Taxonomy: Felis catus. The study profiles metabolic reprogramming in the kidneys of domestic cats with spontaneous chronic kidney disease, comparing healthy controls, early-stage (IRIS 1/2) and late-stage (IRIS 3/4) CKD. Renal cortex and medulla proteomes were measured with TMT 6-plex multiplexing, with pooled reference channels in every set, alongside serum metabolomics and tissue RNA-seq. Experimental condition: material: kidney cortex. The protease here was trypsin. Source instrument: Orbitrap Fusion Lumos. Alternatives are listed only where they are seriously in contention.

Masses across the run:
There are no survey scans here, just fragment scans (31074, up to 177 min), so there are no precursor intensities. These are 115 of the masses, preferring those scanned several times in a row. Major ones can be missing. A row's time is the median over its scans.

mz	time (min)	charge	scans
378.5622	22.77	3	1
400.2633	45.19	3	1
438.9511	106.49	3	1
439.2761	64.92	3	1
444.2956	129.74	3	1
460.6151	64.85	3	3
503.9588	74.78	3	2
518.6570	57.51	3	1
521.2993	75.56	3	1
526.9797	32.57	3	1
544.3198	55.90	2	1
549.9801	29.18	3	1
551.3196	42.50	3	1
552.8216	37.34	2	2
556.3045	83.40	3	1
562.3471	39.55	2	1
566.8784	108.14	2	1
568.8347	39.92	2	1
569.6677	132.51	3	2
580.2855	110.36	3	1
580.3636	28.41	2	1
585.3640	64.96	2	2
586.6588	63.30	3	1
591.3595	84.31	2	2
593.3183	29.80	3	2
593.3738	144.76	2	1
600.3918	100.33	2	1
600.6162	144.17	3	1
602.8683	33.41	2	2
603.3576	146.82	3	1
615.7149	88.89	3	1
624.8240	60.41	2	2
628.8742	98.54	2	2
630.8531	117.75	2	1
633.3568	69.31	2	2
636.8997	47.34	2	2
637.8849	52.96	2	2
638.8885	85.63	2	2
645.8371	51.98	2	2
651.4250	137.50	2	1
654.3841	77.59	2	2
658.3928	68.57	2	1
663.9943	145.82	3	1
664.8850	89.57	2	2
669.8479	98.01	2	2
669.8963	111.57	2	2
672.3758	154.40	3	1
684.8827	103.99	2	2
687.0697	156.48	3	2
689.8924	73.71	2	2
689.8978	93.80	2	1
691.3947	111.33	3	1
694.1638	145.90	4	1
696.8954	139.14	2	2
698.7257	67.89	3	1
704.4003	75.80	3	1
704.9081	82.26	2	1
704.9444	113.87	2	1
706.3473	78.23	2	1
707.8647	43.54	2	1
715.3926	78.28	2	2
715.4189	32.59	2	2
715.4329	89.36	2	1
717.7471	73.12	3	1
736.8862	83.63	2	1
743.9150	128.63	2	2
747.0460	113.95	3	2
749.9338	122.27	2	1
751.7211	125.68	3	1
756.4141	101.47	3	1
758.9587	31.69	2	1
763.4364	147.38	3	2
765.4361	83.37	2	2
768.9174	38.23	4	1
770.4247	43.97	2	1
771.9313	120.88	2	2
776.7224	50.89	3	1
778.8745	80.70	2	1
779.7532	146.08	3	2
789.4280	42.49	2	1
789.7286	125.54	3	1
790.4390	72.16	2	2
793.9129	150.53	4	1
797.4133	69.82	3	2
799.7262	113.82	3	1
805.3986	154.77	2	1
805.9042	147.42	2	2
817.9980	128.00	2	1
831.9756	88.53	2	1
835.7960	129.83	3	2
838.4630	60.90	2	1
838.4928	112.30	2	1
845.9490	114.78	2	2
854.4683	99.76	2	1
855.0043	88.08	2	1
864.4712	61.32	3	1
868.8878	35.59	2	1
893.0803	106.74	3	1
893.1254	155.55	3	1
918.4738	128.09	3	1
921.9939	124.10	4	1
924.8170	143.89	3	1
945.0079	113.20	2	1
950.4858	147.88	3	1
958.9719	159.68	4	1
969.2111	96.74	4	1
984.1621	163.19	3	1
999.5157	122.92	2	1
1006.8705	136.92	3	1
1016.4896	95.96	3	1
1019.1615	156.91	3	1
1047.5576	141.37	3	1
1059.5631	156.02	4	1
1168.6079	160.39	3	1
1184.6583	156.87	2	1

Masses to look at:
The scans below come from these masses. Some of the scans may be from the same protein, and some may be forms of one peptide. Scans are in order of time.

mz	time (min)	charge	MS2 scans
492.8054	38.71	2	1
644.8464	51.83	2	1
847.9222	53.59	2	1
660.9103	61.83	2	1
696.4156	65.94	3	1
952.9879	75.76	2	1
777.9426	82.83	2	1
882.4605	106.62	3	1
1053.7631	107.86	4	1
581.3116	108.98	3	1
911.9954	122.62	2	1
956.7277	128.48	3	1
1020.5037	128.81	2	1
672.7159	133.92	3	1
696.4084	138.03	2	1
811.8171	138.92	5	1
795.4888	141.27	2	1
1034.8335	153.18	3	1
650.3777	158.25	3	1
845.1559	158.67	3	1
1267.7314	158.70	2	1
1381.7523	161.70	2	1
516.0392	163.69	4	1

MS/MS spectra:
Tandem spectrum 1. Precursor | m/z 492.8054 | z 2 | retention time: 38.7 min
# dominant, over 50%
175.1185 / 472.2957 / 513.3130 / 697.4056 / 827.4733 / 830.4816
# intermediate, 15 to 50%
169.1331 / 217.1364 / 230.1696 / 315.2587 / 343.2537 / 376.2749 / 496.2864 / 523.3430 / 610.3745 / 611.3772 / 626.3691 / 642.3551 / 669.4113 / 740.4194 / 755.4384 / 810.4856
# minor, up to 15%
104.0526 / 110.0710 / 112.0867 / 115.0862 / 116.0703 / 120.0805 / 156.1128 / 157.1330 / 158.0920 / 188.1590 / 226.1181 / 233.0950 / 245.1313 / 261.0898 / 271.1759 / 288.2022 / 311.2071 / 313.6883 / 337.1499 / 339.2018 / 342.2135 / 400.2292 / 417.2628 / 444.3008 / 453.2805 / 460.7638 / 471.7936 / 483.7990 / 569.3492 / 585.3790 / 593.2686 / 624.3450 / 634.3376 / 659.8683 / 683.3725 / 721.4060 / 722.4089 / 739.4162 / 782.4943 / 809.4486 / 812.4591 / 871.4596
Annotated peaks:
112.0867	immonium R-NH3
158.0920	y1-NH3
175.1185	y1
226.1181	int(PGA)
230.1696	intact tag
271.1759	y2-NH3
288.2022	y2
315.2587	a1
339.2018	int(PGAL)
342.2135	y3-NH3
343.2537	b1
444.3008	a2
472.2957	b2
483.7990	precursor-H2O(2+)
496.2864	y5-NH3
513.3130	y5
569.3492	b3
624.3450	y6-H2O
626.3691	b4
642.3551	y6
669.4113	a5
697.4056	b5
782.4943	a6
810.4856	b6
Match: (tmt)-IEPGALR [secure, 99%]
Source protein: Sorbitol dehydrogenase (SORD, A0ABI8A7R5)

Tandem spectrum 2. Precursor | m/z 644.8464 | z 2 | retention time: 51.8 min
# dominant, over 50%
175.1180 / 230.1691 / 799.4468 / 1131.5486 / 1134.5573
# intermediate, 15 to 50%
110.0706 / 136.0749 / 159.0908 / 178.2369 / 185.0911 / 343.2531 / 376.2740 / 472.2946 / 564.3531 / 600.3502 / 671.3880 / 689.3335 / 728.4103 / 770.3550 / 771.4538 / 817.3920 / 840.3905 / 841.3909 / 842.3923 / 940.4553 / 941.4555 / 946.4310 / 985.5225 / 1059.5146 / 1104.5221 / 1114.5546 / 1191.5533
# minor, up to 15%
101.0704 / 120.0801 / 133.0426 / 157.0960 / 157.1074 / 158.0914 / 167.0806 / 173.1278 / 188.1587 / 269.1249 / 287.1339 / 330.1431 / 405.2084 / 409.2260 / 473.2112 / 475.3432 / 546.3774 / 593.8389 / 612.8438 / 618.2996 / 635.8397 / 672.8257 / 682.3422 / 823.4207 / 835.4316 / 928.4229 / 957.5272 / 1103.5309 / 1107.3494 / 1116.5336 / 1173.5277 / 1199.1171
Annotated peaks:
101.0704	immonium Q
157.1074	y1-H2O
158.0914	y1-NH3
159.0908	immonium W
175.1180	y1
230.1691	intact tag
287.1339	y2-NH3
343.2531	b1
472.2946	b2
473.2112	y3-NH3
600.3502	b3
618.2996	y5
635.8397	precursor-H2O(2+)
671.3880	b4
689.3335	y6
728.4103	b5
771.4538	a6
799.4468	b6
817.3920	y7
928.4229	y8-H2O
946.4310	y8
957.5272	a7
985.5225	b7
Match: (tmt)-LEQAGAWER [secure, 99%]
Source protein: Methyltransferase domain-containing protein (A0ABI7XY32)

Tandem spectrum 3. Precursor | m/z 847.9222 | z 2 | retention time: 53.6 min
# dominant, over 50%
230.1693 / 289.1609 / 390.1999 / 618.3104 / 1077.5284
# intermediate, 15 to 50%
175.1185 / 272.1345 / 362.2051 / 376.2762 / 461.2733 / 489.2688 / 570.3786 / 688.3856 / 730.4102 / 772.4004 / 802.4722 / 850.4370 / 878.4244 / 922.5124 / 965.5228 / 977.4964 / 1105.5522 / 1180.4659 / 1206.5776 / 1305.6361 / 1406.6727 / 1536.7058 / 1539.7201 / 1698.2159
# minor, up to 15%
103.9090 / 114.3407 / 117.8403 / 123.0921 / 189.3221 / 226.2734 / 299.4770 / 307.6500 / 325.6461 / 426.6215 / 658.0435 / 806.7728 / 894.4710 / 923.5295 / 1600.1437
Annotated peaks:
175.1185	y1
230.1693	intact tag
272.1345	y2-NH3
289.1609	y2
362.2051	a1
390.1999	b1
461.2733	a2
489.2688	b2
618.3104	b3
878.4244	b5
977.4964	b6
1077.5284	y9
1105.5522	b7
1206.5776	y10
1305.6361	y11
1406.6727	b10
Match: (tmt)-C(cam)VEPYVQVSDNR [secure, 99%]
Source protein: EGF-like domain-containing protein (EFEMP2, A0ABI7ZMI9)

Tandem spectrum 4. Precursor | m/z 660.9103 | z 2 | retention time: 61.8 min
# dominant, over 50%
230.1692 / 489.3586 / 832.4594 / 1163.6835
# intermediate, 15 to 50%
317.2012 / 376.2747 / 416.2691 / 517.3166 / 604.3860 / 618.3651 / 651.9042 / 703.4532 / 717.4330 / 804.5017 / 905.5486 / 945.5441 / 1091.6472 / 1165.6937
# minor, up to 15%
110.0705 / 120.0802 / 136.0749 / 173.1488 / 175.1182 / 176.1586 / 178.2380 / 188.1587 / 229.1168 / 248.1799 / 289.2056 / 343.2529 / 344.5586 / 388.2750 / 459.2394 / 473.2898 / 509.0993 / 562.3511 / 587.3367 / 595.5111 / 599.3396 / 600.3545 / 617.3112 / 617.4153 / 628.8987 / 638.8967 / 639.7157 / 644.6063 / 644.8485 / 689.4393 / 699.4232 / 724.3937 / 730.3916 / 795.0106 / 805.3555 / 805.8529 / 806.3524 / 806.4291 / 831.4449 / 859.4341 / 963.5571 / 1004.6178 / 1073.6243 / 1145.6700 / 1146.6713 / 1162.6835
Annotated peaks:
229.1168	int(DL)
230.1692	intact tag
289.2056	a1
317.2012	b1
376.2747	y1
388.2750	a2
416.2691	b2
489.3586	y2
517.3166	b3
600.3545	b4-H2O
604.3860	y3
618.3651	b4
651.9042	precursor-H2O(2+)
689.4393	a5
699.4232	b5-H2O
703.4532	y4
717.4330	b5
804.5017	y5
832.4594	b6
905.5486	y6
945.5441	b7
1004.6178	y7
Match: (tmt)-SVTTVDLK(tmt) [secure, 99%]
Source protein: Chloride intracellular channel protein (CLIC4, A0ABI8AD37)

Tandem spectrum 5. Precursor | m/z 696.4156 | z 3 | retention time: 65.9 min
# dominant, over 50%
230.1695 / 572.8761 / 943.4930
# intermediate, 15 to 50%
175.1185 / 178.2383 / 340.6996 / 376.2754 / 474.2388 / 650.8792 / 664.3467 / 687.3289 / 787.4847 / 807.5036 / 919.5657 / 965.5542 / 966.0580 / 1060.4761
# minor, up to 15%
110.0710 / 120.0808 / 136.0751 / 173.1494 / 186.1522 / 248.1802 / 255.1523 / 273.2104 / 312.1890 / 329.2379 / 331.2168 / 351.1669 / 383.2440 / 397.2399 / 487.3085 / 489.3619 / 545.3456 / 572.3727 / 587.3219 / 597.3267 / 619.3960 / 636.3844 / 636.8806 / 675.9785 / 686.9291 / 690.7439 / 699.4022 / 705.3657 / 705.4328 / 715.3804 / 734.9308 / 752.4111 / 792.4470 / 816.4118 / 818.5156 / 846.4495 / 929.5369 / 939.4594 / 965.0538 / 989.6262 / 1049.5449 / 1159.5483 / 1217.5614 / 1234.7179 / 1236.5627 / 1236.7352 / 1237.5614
Annotated peaks:
230.1695	intact tag
331.2168	a1
376.2754	y1
474.2388	b2
572.8761	y7(2+)
587.3219	b3
619.3960	y4
650.8792	b7(2+)
686.9291	y9(2+)
690.7439	precursor-NH3(3+)
699.4022	b8(2+)
715.3804	b4
734.9308	b9(2+)
787.4847	y6
807.5036	y11(2+)
943.4930	b6
Match: (tmt)-EDLQLDK(tmt)PASGVK(tmt) [secure, 99%]
Source protein: General transcription factor IIi (GTF2I, A0ABI7YDT9)

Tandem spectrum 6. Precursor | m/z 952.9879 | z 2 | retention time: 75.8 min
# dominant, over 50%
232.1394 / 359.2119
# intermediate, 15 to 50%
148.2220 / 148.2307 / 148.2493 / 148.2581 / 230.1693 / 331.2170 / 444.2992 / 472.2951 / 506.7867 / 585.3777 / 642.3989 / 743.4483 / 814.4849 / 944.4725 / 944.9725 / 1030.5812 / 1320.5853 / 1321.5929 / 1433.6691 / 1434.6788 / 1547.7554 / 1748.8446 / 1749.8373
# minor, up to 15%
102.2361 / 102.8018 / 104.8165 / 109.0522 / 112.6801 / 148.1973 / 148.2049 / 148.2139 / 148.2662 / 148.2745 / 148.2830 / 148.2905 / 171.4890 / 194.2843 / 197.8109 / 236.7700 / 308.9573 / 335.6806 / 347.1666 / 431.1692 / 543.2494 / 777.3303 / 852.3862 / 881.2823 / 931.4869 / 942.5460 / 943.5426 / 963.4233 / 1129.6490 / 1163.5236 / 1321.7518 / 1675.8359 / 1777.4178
Annotated peaks:
230.1693	intact tag
232.1394	y2
331.2170	a1
347.1666	y3
359.2119	b1
431.1692	int(VGC(cam)N)
444.2992	a2
472.2951	b2
543.2494	y5-NH3
585.3777	b3
642.3989	b4
743.4483	b5
777.3303	y7
814.4849	b6
942.5460	b7
944.4725	precursor-NH3(2+)
944.9725	precursor-NH3(2+) iso1
963.4233	y9
1320.5853	y13
1433.6691	y14
Match: (tmt)-EILGTAQSVGC(cam)NVDGR [secure, 99%]
Source protein: Large ribosomal subunit protein uL11 (A0ABI7XD17)

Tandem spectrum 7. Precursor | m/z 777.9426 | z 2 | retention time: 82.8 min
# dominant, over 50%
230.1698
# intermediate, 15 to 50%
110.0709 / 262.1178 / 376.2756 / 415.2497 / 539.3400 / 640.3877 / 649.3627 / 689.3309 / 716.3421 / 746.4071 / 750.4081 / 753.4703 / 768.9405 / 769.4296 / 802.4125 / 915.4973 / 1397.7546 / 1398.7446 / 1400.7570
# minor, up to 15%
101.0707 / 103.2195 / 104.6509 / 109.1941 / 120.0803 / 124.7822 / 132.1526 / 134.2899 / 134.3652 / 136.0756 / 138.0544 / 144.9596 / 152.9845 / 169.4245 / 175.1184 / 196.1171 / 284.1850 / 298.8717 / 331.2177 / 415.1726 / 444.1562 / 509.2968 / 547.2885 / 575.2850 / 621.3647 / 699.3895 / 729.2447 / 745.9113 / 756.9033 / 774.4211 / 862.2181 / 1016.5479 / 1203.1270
Annotated peaks:
136.0756	immonium Y
230.1698	intact tag
331.2177	a1
376.2756	y1
539.3400	y2
547.2885	a3
575.2850	b3
640.3877	y3
689.3309	b4
753.4703	y4
768.9405	precursor-H2O(2+)
769.4296	precursor-NH3(2+)
774.4211	a5
802.4125	b5
915.4973	b6
1016.5479	b7
Match: (tmt)-ESENLLTYK(tmt) [secure, 99%]
Source protein: AB hydrolase-1 domain-containing protein (SERHL2, A0ABI7YL03)

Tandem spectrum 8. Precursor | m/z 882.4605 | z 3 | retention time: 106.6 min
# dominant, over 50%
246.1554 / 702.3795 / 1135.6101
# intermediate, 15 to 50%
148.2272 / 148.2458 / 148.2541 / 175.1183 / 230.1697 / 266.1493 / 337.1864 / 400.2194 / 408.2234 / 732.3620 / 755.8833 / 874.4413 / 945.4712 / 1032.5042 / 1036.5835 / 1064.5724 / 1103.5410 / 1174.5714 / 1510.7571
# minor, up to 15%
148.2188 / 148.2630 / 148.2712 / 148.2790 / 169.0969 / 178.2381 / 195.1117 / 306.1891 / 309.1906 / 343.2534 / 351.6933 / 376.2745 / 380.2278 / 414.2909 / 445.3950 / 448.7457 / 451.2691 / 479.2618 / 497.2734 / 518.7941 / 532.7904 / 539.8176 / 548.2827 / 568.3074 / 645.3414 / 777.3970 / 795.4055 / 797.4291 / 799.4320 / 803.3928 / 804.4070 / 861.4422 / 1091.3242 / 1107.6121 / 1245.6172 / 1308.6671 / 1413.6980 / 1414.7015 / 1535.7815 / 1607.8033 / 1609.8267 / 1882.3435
Annotated peaks:
169.0969	int(PA)
175.1183	y1
195.1117	int(PP)
230.1697	intact tag
246.1554	y2
266.1493	int(PPA)
337.1864	int(PPAA)
343.2534	b1
408.2234	int(PPAAA)
414.2909	b2
479.2618	int(PPAAAA)
702.3795	b5
732.3620	y8
755.8833	y18(2+)
799.4320	b6
803.3928	y9
874.4413	y10
945.4712	y11
1032.5042	y12
1036.5835	a9
1064.5724	b9
1103.5410	y13
1107.6121	a10
1135.6101	b10
1174.5714	y14
1245.6172	y15
1413.6980	y17
1510.7571	y18
Match: (tmt)-LAAC(cam)GPPPAAPPAAAASAAASGVAGDAR [secure, 99%]
Source protein: Insulin-like growth factor-binding protein 2 (FRZB, A0ABI7YWH2)

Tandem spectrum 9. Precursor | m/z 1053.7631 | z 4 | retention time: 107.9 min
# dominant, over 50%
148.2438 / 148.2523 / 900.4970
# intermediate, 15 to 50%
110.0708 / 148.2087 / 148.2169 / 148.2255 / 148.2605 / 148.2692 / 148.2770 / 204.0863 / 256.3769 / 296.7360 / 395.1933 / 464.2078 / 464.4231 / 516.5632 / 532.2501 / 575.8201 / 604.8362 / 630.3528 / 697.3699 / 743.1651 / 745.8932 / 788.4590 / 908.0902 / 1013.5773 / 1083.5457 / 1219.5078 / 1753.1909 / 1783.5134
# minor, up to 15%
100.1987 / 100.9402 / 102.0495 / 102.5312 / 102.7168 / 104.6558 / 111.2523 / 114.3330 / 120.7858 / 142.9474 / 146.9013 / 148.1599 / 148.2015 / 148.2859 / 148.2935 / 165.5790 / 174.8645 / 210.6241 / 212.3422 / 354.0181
Annotated peaks:
110.0708	immonium H
395.1933	int(PPAE)
532.2501	int(PPAEH)
575.8201	b9(2+)
697.3699	b12(2+)
745.8932	b13(2+)
900.4970	b7
908.0902	y24(3+)
1013.5773	b8
1219.5078	y10
Match: (tmt)-SAAVINDLHGEGPPPPVPPAEHPNPC(cam)LPGYEPDEQER [uncertain, 60%]
Source protein: EGF-like domain-containing protein (EFEMP2, A0ABI7ZMI9), if the peptide is right

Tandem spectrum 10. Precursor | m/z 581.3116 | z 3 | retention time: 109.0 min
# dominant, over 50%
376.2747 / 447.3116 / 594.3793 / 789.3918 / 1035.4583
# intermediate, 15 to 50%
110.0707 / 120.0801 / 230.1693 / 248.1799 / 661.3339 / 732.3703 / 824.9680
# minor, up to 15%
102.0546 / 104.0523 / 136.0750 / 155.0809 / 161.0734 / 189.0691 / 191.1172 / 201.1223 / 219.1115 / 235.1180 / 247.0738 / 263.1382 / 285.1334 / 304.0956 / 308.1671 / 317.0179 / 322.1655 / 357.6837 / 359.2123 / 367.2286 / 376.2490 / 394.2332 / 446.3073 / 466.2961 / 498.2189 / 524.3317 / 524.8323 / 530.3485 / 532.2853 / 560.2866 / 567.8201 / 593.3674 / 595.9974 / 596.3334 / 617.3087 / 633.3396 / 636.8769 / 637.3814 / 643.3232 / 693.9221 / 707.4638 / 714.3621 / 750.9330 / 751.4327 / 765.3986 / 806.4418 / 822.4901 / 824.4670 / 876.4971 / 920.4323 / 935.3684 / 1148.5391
Annotated peaks:
102.0546	immonium E
104.0523	immonium M
120.0801	immonium F
161.0734	int(GM-CO)
189.0691	int(GM)
191.1172	int(FA-CO)
219.1115	int(FA)
230.1693	intact tag
247.0738	int(MD)
304.0956	int(GMD)
359.2123	b1
376.2747	y1
447.3116	y2
560.2866	b3
594.3793	y3
633.3396	a4
643.3232	b4-H2O
661.3339	b4
707.4638	y4
714.3621	b5-H2O
732.3703	b5
789.3918	b6
822.4901	y5
920.4323	b7
1035.4583	b8
1148.5391	b9
Match: (tmt)-ESNTAGMDIFAK(tmt) [secure, 99%]
Source protein: Chloride intracellular channel protein (CLIC4, A0ABI8AD37)

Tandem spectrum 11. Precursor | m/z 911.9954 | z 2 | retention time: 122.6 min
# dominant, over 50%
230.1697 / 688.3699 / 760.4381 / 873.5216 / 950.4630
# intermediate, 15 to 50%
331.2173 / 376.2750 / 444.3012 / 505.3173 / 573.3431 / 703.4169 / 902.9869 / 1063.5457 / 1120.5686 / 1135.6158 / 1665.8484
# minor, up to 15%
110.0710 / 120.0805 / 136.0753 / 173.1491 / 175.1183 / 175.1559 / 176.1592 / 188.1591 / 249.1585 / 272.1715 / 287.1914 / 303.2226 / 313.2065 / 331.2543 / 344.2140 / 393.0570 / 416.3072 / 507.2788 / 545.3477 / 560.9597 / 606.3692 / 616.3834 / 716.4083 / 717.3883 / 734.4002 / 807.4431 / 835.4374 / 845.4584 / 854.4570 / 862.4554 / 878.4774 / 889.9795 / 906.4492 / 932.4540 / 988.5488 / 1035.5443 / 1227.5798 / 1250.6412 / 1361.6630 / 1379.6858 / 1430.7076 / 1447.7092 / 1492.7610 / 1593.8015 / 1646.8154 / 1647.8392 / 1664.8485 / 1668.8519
Annotated peaks:
120.0805	immonium F
230.1697	intact tag
303.2226	a1
331.2173	b1
376.2750	y1
416.3072	a2
444.3012	b2
505.3173	y2
545.3477	a3
573.3431	b3
606.3692	y3
688.3699	b4
703.4169	y4
760.4381	y5
807.4431	a5
835.4374	b5
873.5216	y6
902.9869	precursor-H2O(2+)
932.4540	b6-H2O
950.4630	b6
988.5488	y7
1063.5457	b7
1120.5686	b8
1135.6158	y8
1250.6412	y9
1361.6630	y10-H2O
1379.6858	y10
1447.7092	b11
1492.7610	y11
Match: (tmt)-TLEDFDLGPTEK(tmt) [secure, 99%]
Source protein: Citramalyl-CoA lyase (CLYBL, A0ABI7WN51)

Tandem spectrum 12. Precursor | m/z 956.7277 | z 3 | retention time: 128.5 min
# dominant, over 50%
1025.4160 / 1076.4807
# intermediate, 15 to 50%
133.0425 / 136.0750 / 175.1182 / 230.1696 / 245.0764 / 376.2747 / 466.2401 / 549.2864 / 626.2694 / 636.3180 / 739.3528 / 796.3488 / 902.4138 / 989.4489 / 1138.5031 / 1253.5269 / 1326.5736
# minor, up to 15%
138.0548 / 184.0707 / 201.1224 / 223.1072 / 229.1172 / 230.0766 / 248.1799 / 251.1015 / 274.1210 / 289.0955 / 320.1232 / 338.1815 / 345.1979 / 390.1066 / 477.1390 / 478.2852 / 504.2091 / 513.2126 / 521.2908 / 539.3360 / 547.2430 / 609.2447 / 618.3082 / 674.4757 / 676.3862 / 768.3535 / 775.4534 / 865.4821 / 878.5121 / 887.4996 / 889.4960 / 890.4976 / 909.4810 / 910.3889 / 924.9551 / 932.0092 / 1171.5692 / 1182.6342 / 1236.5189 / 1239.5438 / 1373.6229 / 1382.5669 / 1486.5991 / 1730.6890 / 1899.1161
Annotated peaks:
133.0425	immonium C(cam)
136.0750	immonium Y
175.1182	y1
201.1224	int(DI-CO)
223.1072	int(SY-CO)
229.1172	int(DI)
230.0766	int(ND)
230.1696	intact tag
245.0764	int(DE)
251.1015	int(SY)
274.1210	int(LC(cam))
289.0955	int(C(cam)Q)
338.1815	y2
345.1979	b1
390.1066	int(C(cam)ND)
466.2401	y3
477.1390	int(SC(cam)ND)
521.2908	a3
549.2864	b3
609.2447	y4-NH3
618.3082	b4-H2O
626.2694	y4
636.3180	b4
739.3528	y5
768.3535	a5
796.3488	b5
902.4138	y6
910.3889	b6
989.4489	y7
1025.4160	b7
1076.4807	y8
1138.5031	b8
1239.5438	y9
1253.5269	b9
1326.5736	y10
1382.5669	b10
1486.5991	y11
1730.6890	y13
Match: (tmt)-DGFSC(cam)NDIDEC(cam)SYSSYLC(cam)QYR [secure, 99%]
Source protein: EGF-like domain-containing protein (EFEMP2, A0ABI7ZMI9)

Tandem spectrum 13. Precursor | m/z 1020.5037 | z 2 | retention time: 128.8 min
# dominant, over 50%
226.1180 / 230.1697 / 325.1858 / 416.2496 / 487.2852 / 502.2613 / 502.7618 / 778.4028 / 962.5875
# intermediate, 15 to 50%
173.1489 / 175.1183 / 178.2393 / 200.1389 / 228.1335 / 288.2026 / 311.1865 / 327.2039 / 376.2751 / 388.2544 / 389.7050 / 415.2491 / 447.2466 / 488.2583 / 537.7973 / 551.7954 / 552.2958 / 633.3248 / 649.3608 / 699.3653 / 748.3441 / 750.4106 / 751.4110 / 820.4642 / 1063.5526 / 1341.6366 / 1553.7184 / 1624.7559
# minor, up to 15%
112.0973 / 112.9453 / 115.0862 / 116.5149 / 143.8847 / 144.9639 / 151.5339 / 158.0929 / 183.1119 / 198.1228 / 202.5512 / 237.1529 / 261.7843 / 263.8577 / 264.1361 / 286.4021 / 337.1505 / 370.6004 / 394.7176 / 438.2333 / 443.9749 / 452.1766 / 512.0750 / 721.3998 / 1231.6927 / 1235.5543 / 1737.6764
Annotated peaks:
158.0929	y1-NH3
175.1183	y1
230.1697	intact tag
388.2544	a1
416.2496	b1
487.2852	b2
699.3653	b4
721.3998	y6
820.4642	y7
1063.5526	y9
1341.6366	y11
1553.7184	y13
1624.7559	y14
Match: (tmt)-WAPDYDQDVAALQYR [secure, 99%]
Source protein: Methyltransferase domain-containing protein (A0ABI7XY32)

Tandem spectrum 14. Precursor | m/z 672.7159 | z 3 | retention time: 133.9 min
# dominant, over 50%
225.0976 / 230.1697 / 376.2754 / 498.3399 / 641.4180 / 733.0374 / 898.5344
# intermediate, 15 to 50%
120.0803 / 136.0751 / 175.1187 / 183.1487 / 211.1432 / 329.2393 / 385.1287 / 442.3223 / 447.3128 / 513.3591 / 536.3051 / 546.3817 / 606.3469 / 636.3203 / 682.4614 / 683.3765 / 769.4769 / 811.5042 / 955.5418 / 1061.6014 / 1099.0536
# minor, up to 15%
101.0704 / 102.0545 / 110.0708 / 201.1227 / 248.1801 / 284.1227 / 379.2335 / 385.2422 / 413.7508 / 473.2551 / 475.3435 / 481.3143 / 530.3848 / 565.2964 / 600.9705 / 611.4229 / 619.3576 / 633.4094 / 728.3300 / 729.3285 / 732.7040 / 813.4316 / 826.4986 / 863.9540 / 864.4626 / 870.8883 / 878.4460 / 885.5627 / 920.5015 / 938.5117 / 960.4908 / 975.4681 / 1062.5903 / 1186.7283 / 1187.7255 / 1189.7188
Annotated peaks:
101.0704	immonium Q
102.0545	immonium E
136.0751	immonium Y
175.1187	y1
230.1697	intact tag
329.2393	b1
442.3223	b2
481.3143	y4-NH3
498.3399	y4
513.3591	b3
611.4229	y5
641.4180	b4
682.4614	y6
769.4769	b5
811.5042	y7
826.4986	b6
898.5344	y8
938.5117	b7-NH3
955.5418	b7
1061.6014	y9
Match: (tmt)-VLAQQGEYSEAIPILR [secure, 99%]
Source protein: peptidylprolyl isomerase (FKBP8, A0ABI8AP23)

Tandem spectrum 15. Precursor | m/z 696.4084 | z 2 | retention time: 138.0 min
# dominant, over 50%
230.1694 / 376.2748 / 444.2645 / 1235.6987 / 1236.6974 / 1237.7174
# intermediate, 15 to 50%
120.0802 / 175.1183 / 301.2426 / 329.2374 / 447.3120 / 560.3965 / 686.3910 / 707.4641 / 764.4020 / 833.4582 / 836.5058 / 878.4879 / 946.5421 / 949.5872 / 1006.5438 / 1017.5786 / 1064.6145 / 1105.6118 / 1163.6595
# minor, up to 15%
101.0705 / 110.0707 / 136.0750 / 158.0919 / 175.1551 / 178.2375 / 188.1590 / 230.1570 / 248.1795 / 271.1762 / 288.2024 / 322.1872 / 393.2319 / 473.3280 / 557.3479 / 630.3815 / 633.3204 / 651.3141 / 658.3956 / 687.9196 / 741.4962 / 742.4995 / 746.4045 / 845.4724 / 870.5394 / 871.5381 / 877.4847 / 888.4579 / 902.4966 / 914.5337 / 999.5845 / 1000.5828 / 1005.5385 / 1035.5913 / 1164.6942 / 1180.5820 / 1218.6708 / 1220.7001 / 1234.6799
Annotated peaks:
158.0919	y1-NH3
175.1183	y1
230.1694	intact tag
271.1762	y2-NH3
288.2024	y2
833.4582	b5
946.5421	b6
1017.5786	b7
1105.6118	y9
Match: (tmt)-GM(ox)SRRLASLR [probable, 90%]
Source protein: Neurofibromin 1 (NF1, A0ABI7YV34)

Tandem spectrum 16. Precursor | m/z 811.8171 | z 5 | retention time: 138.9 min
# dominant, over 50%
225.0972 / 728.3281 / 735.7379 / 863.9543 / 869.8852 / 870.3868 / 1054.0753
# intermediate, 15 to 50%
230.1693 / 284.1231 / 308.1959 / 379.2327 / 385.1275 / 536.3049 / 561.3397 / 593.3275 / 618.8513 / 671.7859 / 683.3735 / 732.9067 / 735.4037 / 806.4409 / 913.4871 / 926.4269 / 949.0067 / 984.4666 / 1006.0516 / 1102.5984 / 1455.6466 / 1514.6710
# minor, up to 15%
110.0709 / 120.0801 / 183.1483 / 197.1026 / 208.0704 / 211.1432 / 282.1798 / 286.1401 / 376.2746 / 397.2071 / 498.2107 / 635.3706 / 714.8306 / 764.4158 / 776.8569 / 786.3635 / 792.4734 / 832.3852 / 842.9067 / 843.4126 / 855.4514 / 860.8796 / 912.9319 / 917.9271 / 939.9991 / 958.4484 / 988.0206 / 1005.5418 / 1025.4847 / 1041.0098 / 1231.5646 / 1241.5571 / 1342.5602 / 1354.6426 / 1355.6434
Annotated peaks: none
Match: not identified

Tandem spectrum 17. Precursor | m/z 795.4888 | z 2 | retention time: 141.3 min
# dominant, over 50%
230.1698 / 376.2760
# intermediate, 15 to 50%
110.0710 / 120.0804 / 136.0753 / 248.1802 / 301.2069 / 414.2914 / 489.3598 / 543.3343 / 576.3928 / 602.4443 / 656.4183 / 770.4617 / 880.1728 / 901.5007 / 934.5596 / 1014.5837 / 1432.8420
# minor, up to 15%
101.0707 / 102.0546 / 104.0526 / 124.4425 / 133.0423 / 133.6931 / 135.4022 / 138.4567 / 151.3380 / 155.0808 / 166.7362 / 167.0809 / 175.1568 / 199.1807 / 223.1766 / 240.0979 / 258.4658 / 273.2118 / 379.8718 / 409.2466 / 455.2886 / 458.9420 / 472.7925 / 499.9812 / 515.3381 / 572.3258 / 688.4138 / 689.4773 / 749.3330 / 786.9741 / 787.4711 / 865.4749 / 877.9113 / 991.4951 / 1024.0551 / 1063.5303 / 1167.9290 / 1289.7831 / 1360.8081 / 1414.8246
Annotated peaks:
102.0546	immonium E
104.0526	immonium M
230.1698	intact tag
273.2118	a1
301.2069	b1
376.2760	y1
414.2914	b2
489.3598	y2
515.3381	a3
543.3343	b3
576.3928	y3
656.4183	b4
689.4773	y4
770.4617	b5
786.9741	precursor-NH3(2+)
787.4711	precursor-NH3(2+) iso1
901.5007	b6
934.5596	y6
1014.5837	b7
Match: (tmt)-ALELNMISLK(tmt) [secure, 99%]
Source protein: Phosphoserine aminotransferase (PSAT1, A0ABI7Y154)

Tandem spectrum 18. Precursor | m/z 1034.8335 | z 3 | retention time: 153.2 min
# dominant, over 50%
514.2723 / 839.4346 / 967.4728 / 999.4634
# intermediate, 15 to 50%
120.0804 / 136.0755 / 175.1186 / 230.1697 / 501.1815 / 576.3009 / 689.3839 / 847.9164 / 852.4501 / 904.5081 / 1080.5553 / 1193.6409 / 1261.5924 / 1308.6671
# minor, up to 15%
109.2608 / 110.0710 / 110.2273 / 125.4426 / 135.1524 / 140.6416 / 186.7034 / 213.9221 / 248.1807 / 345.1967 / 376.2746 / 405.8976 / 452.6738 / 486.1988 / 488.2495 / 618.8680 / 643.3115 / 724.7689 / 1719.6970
Annotated peaks:
120.0804	immonium F
136.0755	immonium Y
175.1186	y1
230.1697	intact tag
486.1988	int(C(cam)PVE)
514.2723	y4
576.3009	b3
643.3115	y5
689.3839	b4
839.4346	y7
852.4501	b5
967.4728	b6
999.4634	y8
1080.5553	b7
1193.6409	b8
1261.5924	y10
1308.6671	b9
Match: (tmt)-SQMIYDIIDNSQGFYVC(cam)PVEPQNR [secure, 99%]
Source protein: Phosphoserine aminotransferase (PSAT1, A0ABI7Y154)

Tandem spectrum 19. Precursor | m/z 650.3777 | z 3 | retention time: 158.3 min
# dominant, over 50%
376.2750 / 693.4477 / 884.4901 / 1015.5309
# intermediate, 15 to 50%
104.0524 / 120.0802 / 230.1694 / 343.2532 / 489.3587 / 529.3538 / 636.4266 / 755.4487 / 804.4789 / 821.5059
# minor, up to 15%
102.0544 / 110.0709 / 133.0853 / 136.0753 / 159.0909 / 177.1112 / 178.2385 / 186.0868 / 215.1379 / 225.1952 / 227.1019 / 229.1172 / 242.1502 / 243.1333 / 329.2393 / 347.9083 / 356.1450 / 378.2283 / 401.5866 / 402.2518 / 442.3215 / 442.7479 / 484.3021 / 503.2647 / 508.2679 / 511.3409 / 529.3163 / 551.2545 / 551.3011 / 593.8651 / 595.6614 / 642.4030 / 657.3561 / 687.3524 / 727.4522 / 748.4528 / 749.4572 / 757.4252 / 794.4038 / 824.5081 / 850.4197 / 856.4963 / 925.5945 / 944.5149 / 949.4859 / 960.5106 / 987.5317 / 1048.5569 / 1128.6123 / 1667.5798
Annotated peaks:
102.0544	immonium E
104.0524	immonium M
120.0802	immonium F
186.0868	int(QG)
227.1019	int(PE)
230.1694	intact tag
242.1502	int(LQ)
329.2393	b1
356.1450	int(PEE)
376.2750	y1
442.3215	b2
489.3587	y2
511.3409	b3-H2O
529.3538	b3
636.4266	y3
693.4477	y4
727.4522	a5
755.4487	b5
804.4789	y5-NH3
821.5059	y5
856.4963	a6
884.4901	b6
987.5317	a7
1015.5309	b7
1128.6123	b8
Match: (tmt)-VLSPEEMLQGFLK(tmt) [secure, 99%]
Source protein: AB hydrolase-1 domain-containing protein (SERHL2, A0ABI7YL03)

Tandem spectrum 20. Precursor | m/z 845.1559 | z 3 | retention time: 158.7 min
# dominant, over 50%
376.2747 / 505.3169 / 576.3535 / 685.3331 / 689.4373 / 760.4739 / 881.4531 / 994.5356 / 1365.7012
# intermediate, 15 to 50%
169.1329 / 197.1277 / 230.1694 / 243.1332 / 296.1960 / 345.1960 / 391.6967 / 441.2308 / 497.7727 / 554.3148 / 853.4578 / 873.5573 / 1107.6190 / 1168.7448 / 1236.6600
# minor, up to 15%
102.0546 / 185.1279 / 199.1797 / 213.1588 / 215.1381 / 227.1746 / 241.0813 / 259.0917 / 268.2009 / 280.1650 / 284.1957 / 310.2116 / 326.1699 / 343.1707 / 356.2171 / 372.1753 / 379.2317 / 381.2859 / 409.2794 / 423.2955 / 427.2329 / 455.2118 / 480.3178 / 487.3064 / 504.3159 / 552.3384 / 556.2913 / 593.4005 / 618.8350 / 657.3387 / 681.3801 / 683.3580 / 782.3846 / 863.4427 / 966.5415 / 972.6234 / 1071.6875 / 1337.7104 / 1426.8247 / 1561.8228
Annotated peaks:
102.0546	immonium E
169.1329	int(PV-CO)
185.1279	int(LA)
197.1277	int(PV)
199.1797	int(LL-CO)
213.1588	int(VL)
215.1381	int(LE-CO)
227.1746	int(LL)
230.1694	intact tag
241.0813	int(EE-H2O)
243.1332	int(LE)
259.0917	int(EE)
280.1650	y3-NH3(2+)
284.1957	int(VLA)
296.1960	int(PVV)
310.2116	int(PVL)
326.1699	int(EPV)
345.1960	b1
356.2171	int(LLE)
372.1753	int(LEE)
376.2747	y1
409.2794	int(PVVL)
423.2955	int(PVLL)
455.2118	int(EEPV)
480.3178	int(PVVLA)
487.3064	y2-H2O
505.3169	y2
552.3384	int(PVLLE)
556.2913	b3
576.3535	y3
593.4005	int(PVVLAL)
657.3387	a4
681.3801	int(PVLLEE)
685.3331	b4
689.4373	y4
760.4739	y5
782.3846	b5
853.4578	a6
863.4427	b6-H2O
873.5573	y6
881.4531	b6
966.5415	a7
972.6234	y7
994.5356	b7
1071.6875	y8
1107.6190	b8
1168.7448	y9
1236.6600	b9
1337.7104	a10
1365.7012	b10
1426.8247	y11
1561.8228	b12
Match: (tmt)-DPNEPVLLEEPVVLALAEK(tmt) [secure, 99%]
Source protein: Aldo-keto reductase family 1 member A1 (AKR1A1, A0ABI8A0B5)

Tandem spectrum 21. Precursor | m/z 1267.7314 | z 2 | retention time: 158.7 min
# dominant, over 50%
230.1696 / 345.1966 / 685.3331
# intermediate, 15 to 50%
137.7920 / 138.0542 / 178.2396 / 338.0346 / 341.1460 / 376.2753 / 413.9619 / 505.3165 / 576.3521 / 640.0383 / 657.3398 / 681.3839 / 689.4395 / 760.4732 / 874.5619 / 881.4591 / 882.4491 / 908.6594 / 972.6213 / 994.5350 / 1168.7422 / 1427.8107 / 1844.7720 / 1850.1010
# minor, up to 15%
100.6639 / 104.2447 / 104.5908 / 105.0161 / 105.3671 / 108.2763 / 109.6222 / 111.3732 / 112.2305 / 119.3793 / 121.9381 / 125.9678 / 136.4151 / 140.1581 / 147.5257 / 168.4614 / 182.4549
Annotated peaks:
230.1696	intact tag
341.1460	int(PNE)
345.1966	b1
376.2753	y1
505.3165	y2
576.3521	y3
657.3398	a4
681.3839	int(PVLLEE)
685.3331	b4
689.4395	y4
760.4732	y5
881.4591	b6
972.6213	y7
994.5350	b7
1168.7422	y9
Match: (tmt)-DPNEPVLLEEPVVLALAEK(tmt) at M+1 [secure, 99%]
Source protein: Aldo-keto reductase family 1 member A1 (AKR1A1, A0ABI8A0B5)

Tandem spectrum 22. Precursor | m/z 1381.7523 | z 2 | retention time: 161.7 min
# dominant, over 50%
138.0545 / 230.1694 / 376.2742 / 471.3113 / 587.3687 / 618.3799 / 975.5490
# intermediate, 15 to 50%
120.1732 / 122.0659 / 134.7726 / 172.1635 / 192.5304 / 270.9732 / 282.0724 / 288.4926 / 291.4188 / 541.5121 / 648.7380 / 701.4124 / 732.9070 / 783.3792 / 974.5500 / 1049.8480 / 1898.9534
Annotated peaks: none
Match: unknown

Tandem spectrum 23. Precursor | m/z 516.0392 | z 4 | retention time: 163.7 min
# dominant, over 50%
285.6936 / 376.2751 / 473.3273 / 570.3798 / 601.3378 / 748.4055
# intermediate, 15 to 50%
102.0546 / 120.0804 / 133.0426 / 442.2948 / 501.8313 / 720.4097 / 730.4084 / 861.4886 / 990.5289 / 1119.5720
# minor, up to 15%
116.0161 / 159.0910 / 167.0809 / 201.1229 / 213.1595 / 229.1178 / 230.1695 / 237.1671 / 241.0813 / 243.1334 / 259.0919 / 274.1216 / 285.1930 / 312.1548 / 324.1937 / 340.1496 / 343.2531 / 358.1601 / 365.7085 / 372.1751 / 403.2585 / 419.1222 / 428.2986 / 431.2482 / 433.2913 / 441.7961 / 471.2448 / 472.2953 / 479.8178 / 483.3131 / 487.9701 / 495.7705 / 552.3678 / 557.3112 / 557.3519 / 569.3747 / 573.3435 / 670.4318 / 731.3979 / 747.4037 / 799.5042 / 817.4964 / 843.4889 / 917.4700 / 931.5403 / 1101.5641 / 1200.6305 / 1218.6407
Annotated peaks:
102.0546	immonium E
120.0804	immonium F
133.0426	immonium C(cam)
201.1229	int(EV-CO)
213.1595	int(VL)
229.1178	int(EV)
230.1695	intact tag
237.1671	y2(2+)
241.0813	int(EE-H2O)
243.1334	int(LE)
259.0919	int(EE)
274.1216	int(LC(cam))
285.6936	y3(2+)
340.1496	int(EEV-H2O)
343.2531	b1
358.1601	int(EEV)
365.7085	y4(2+)
372.1751	int(LEE)
376.2751	y1
471.2448	int(LEEV)
472.2953	b2
473.3273	y2
552.3678	y3-H2O
570.3798	y3
573.3435	a3
601.3378	b3
720.4097	a4
730.4084	y4
748.4055	b4
843.4889	y5
861.4886	b5
990.5289	b6
1101.5641	b7-H2O
1119.5720	b7
1218.6407	b8
Match: (tmt)-IEEFLEEVLC(cam)PPK(tmt) [secure, 99%]
Source protein: Chloride intracellular channel protein (CLIC4, A0ABI8AD37)

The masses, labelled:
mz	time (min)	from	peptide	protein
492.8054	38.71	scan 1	(tmt)-IEPGALR	SORD
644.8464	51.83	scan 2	(tmt)-LEQAGAWER	Methyltransferase domain-containing protein (A0ABI7XY32)
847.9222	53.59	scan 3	(tmt)-C(cam)VEPYVQVSDNR	EFEMP2
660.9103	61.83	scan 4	(tmt)-SVTTVDLK(tmt)	CLIC4
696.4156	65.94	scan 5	(tmt)-EDLQLDK(tmt)PASGVK(tmt)	GTF2I
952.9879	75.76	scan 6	(tmt)-EILGTAQSVGC(cam)NVDGR	Large ribosomal subunit protein uL11 (A0ABI7XD17)
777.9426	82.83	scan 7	(tmt)-ESENLLTYK(tmt)	SERHL2
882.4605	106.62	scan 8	(tmt)-LAAC(cam)GPPPAAPPAAAASAAASGVAGDAR	FRZB
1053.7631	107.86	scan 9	(tmt)-SAAVINDLHGEGPPPPVPPAEHPNPC(cam)LPGYEPDEQER (uncertain)	EFEMP2, if the peptide is right
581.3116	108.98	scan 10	(tmt)-ESNTAGMDIFAK(tmt)	CLIC4
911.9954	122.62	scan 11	(tmt)-TLEDFDLGPTEK(tmt)	CLYBL
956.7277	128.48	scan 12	(tmt)-DGFSC(cam)NDIDEC(cam)SYSSYLC(cam)QYR	EFEMP2
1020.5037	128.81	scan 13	(tmt)-WAPDYDQDVAALQYR	Methyltransferase domain-containing protein (A0ABI7XY32)
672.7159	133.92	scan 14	(tmt)-VLAQQGEYSEAIPILR	FKBP8
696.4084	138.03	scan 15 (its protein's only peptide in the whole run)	(tmt)-GM(ox)SRRLASLR	NF1 (rests on one peptide)
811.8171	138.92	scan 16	unknown	-
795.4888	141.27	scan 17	(tmt)-ALELNMISLK(tmt)	PSAT1
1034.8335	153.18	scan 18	(tmt)-SQMIYDIIDNSQGFYVC(cam)PVEPQNR	PSAT1
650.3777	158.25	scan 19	(tmt)-VLSPEEMLQGFLK(tmt)	SERHL2
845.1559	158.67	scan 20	(tmt)-DPNEPVLLEEPVVLALAEK(tmt)	AKR1A1
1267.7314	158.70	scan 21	(tmt)-DPNEPVLLEEPVVLALAEK(tmt) at M+1	AKR1A1
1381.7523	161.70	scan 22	unknown	-
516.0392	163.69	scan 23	(tmt)-IEEFLEEVLC(cam)PPK(tmt)	CLIC4

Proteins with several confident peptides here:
- Scans 2 and 13: 2 peptides of Methyltransferase domain-containing protein (A0ABI7XY32). These scans cover residues 49-63 and 202-210 of its 267 residues.
- Scans 3 and 12: 2 peptides of EGF-like domain-containing protein (EFEMP2, A0ABI7ZMI9). These scans cover residues 336-356 and 414-425 of its 542 residues. Scan 9 may belong here too.
- Scans 4, 10 and 23: 3 peptides of Chloride intracellular channel protein (CLIC4, A0ABI8AD37). These scans cover residues 53-60, 91-103 and 113-124 of its 253 residues.
- Scans 7 and 19: 2 peptides of AB hydrolase-1 domain-containing protein (SERHL2, A0ABI7YL03). These scans cover residues 136-144 and 163-175 of its 307 residues.
- Scans 17 and 18: 2 peptides of Phosphoserine aminotransferase (PSAT1, A0ABI7Y154). These scans cover residues 275-298 and 324-333 of its 370 residues.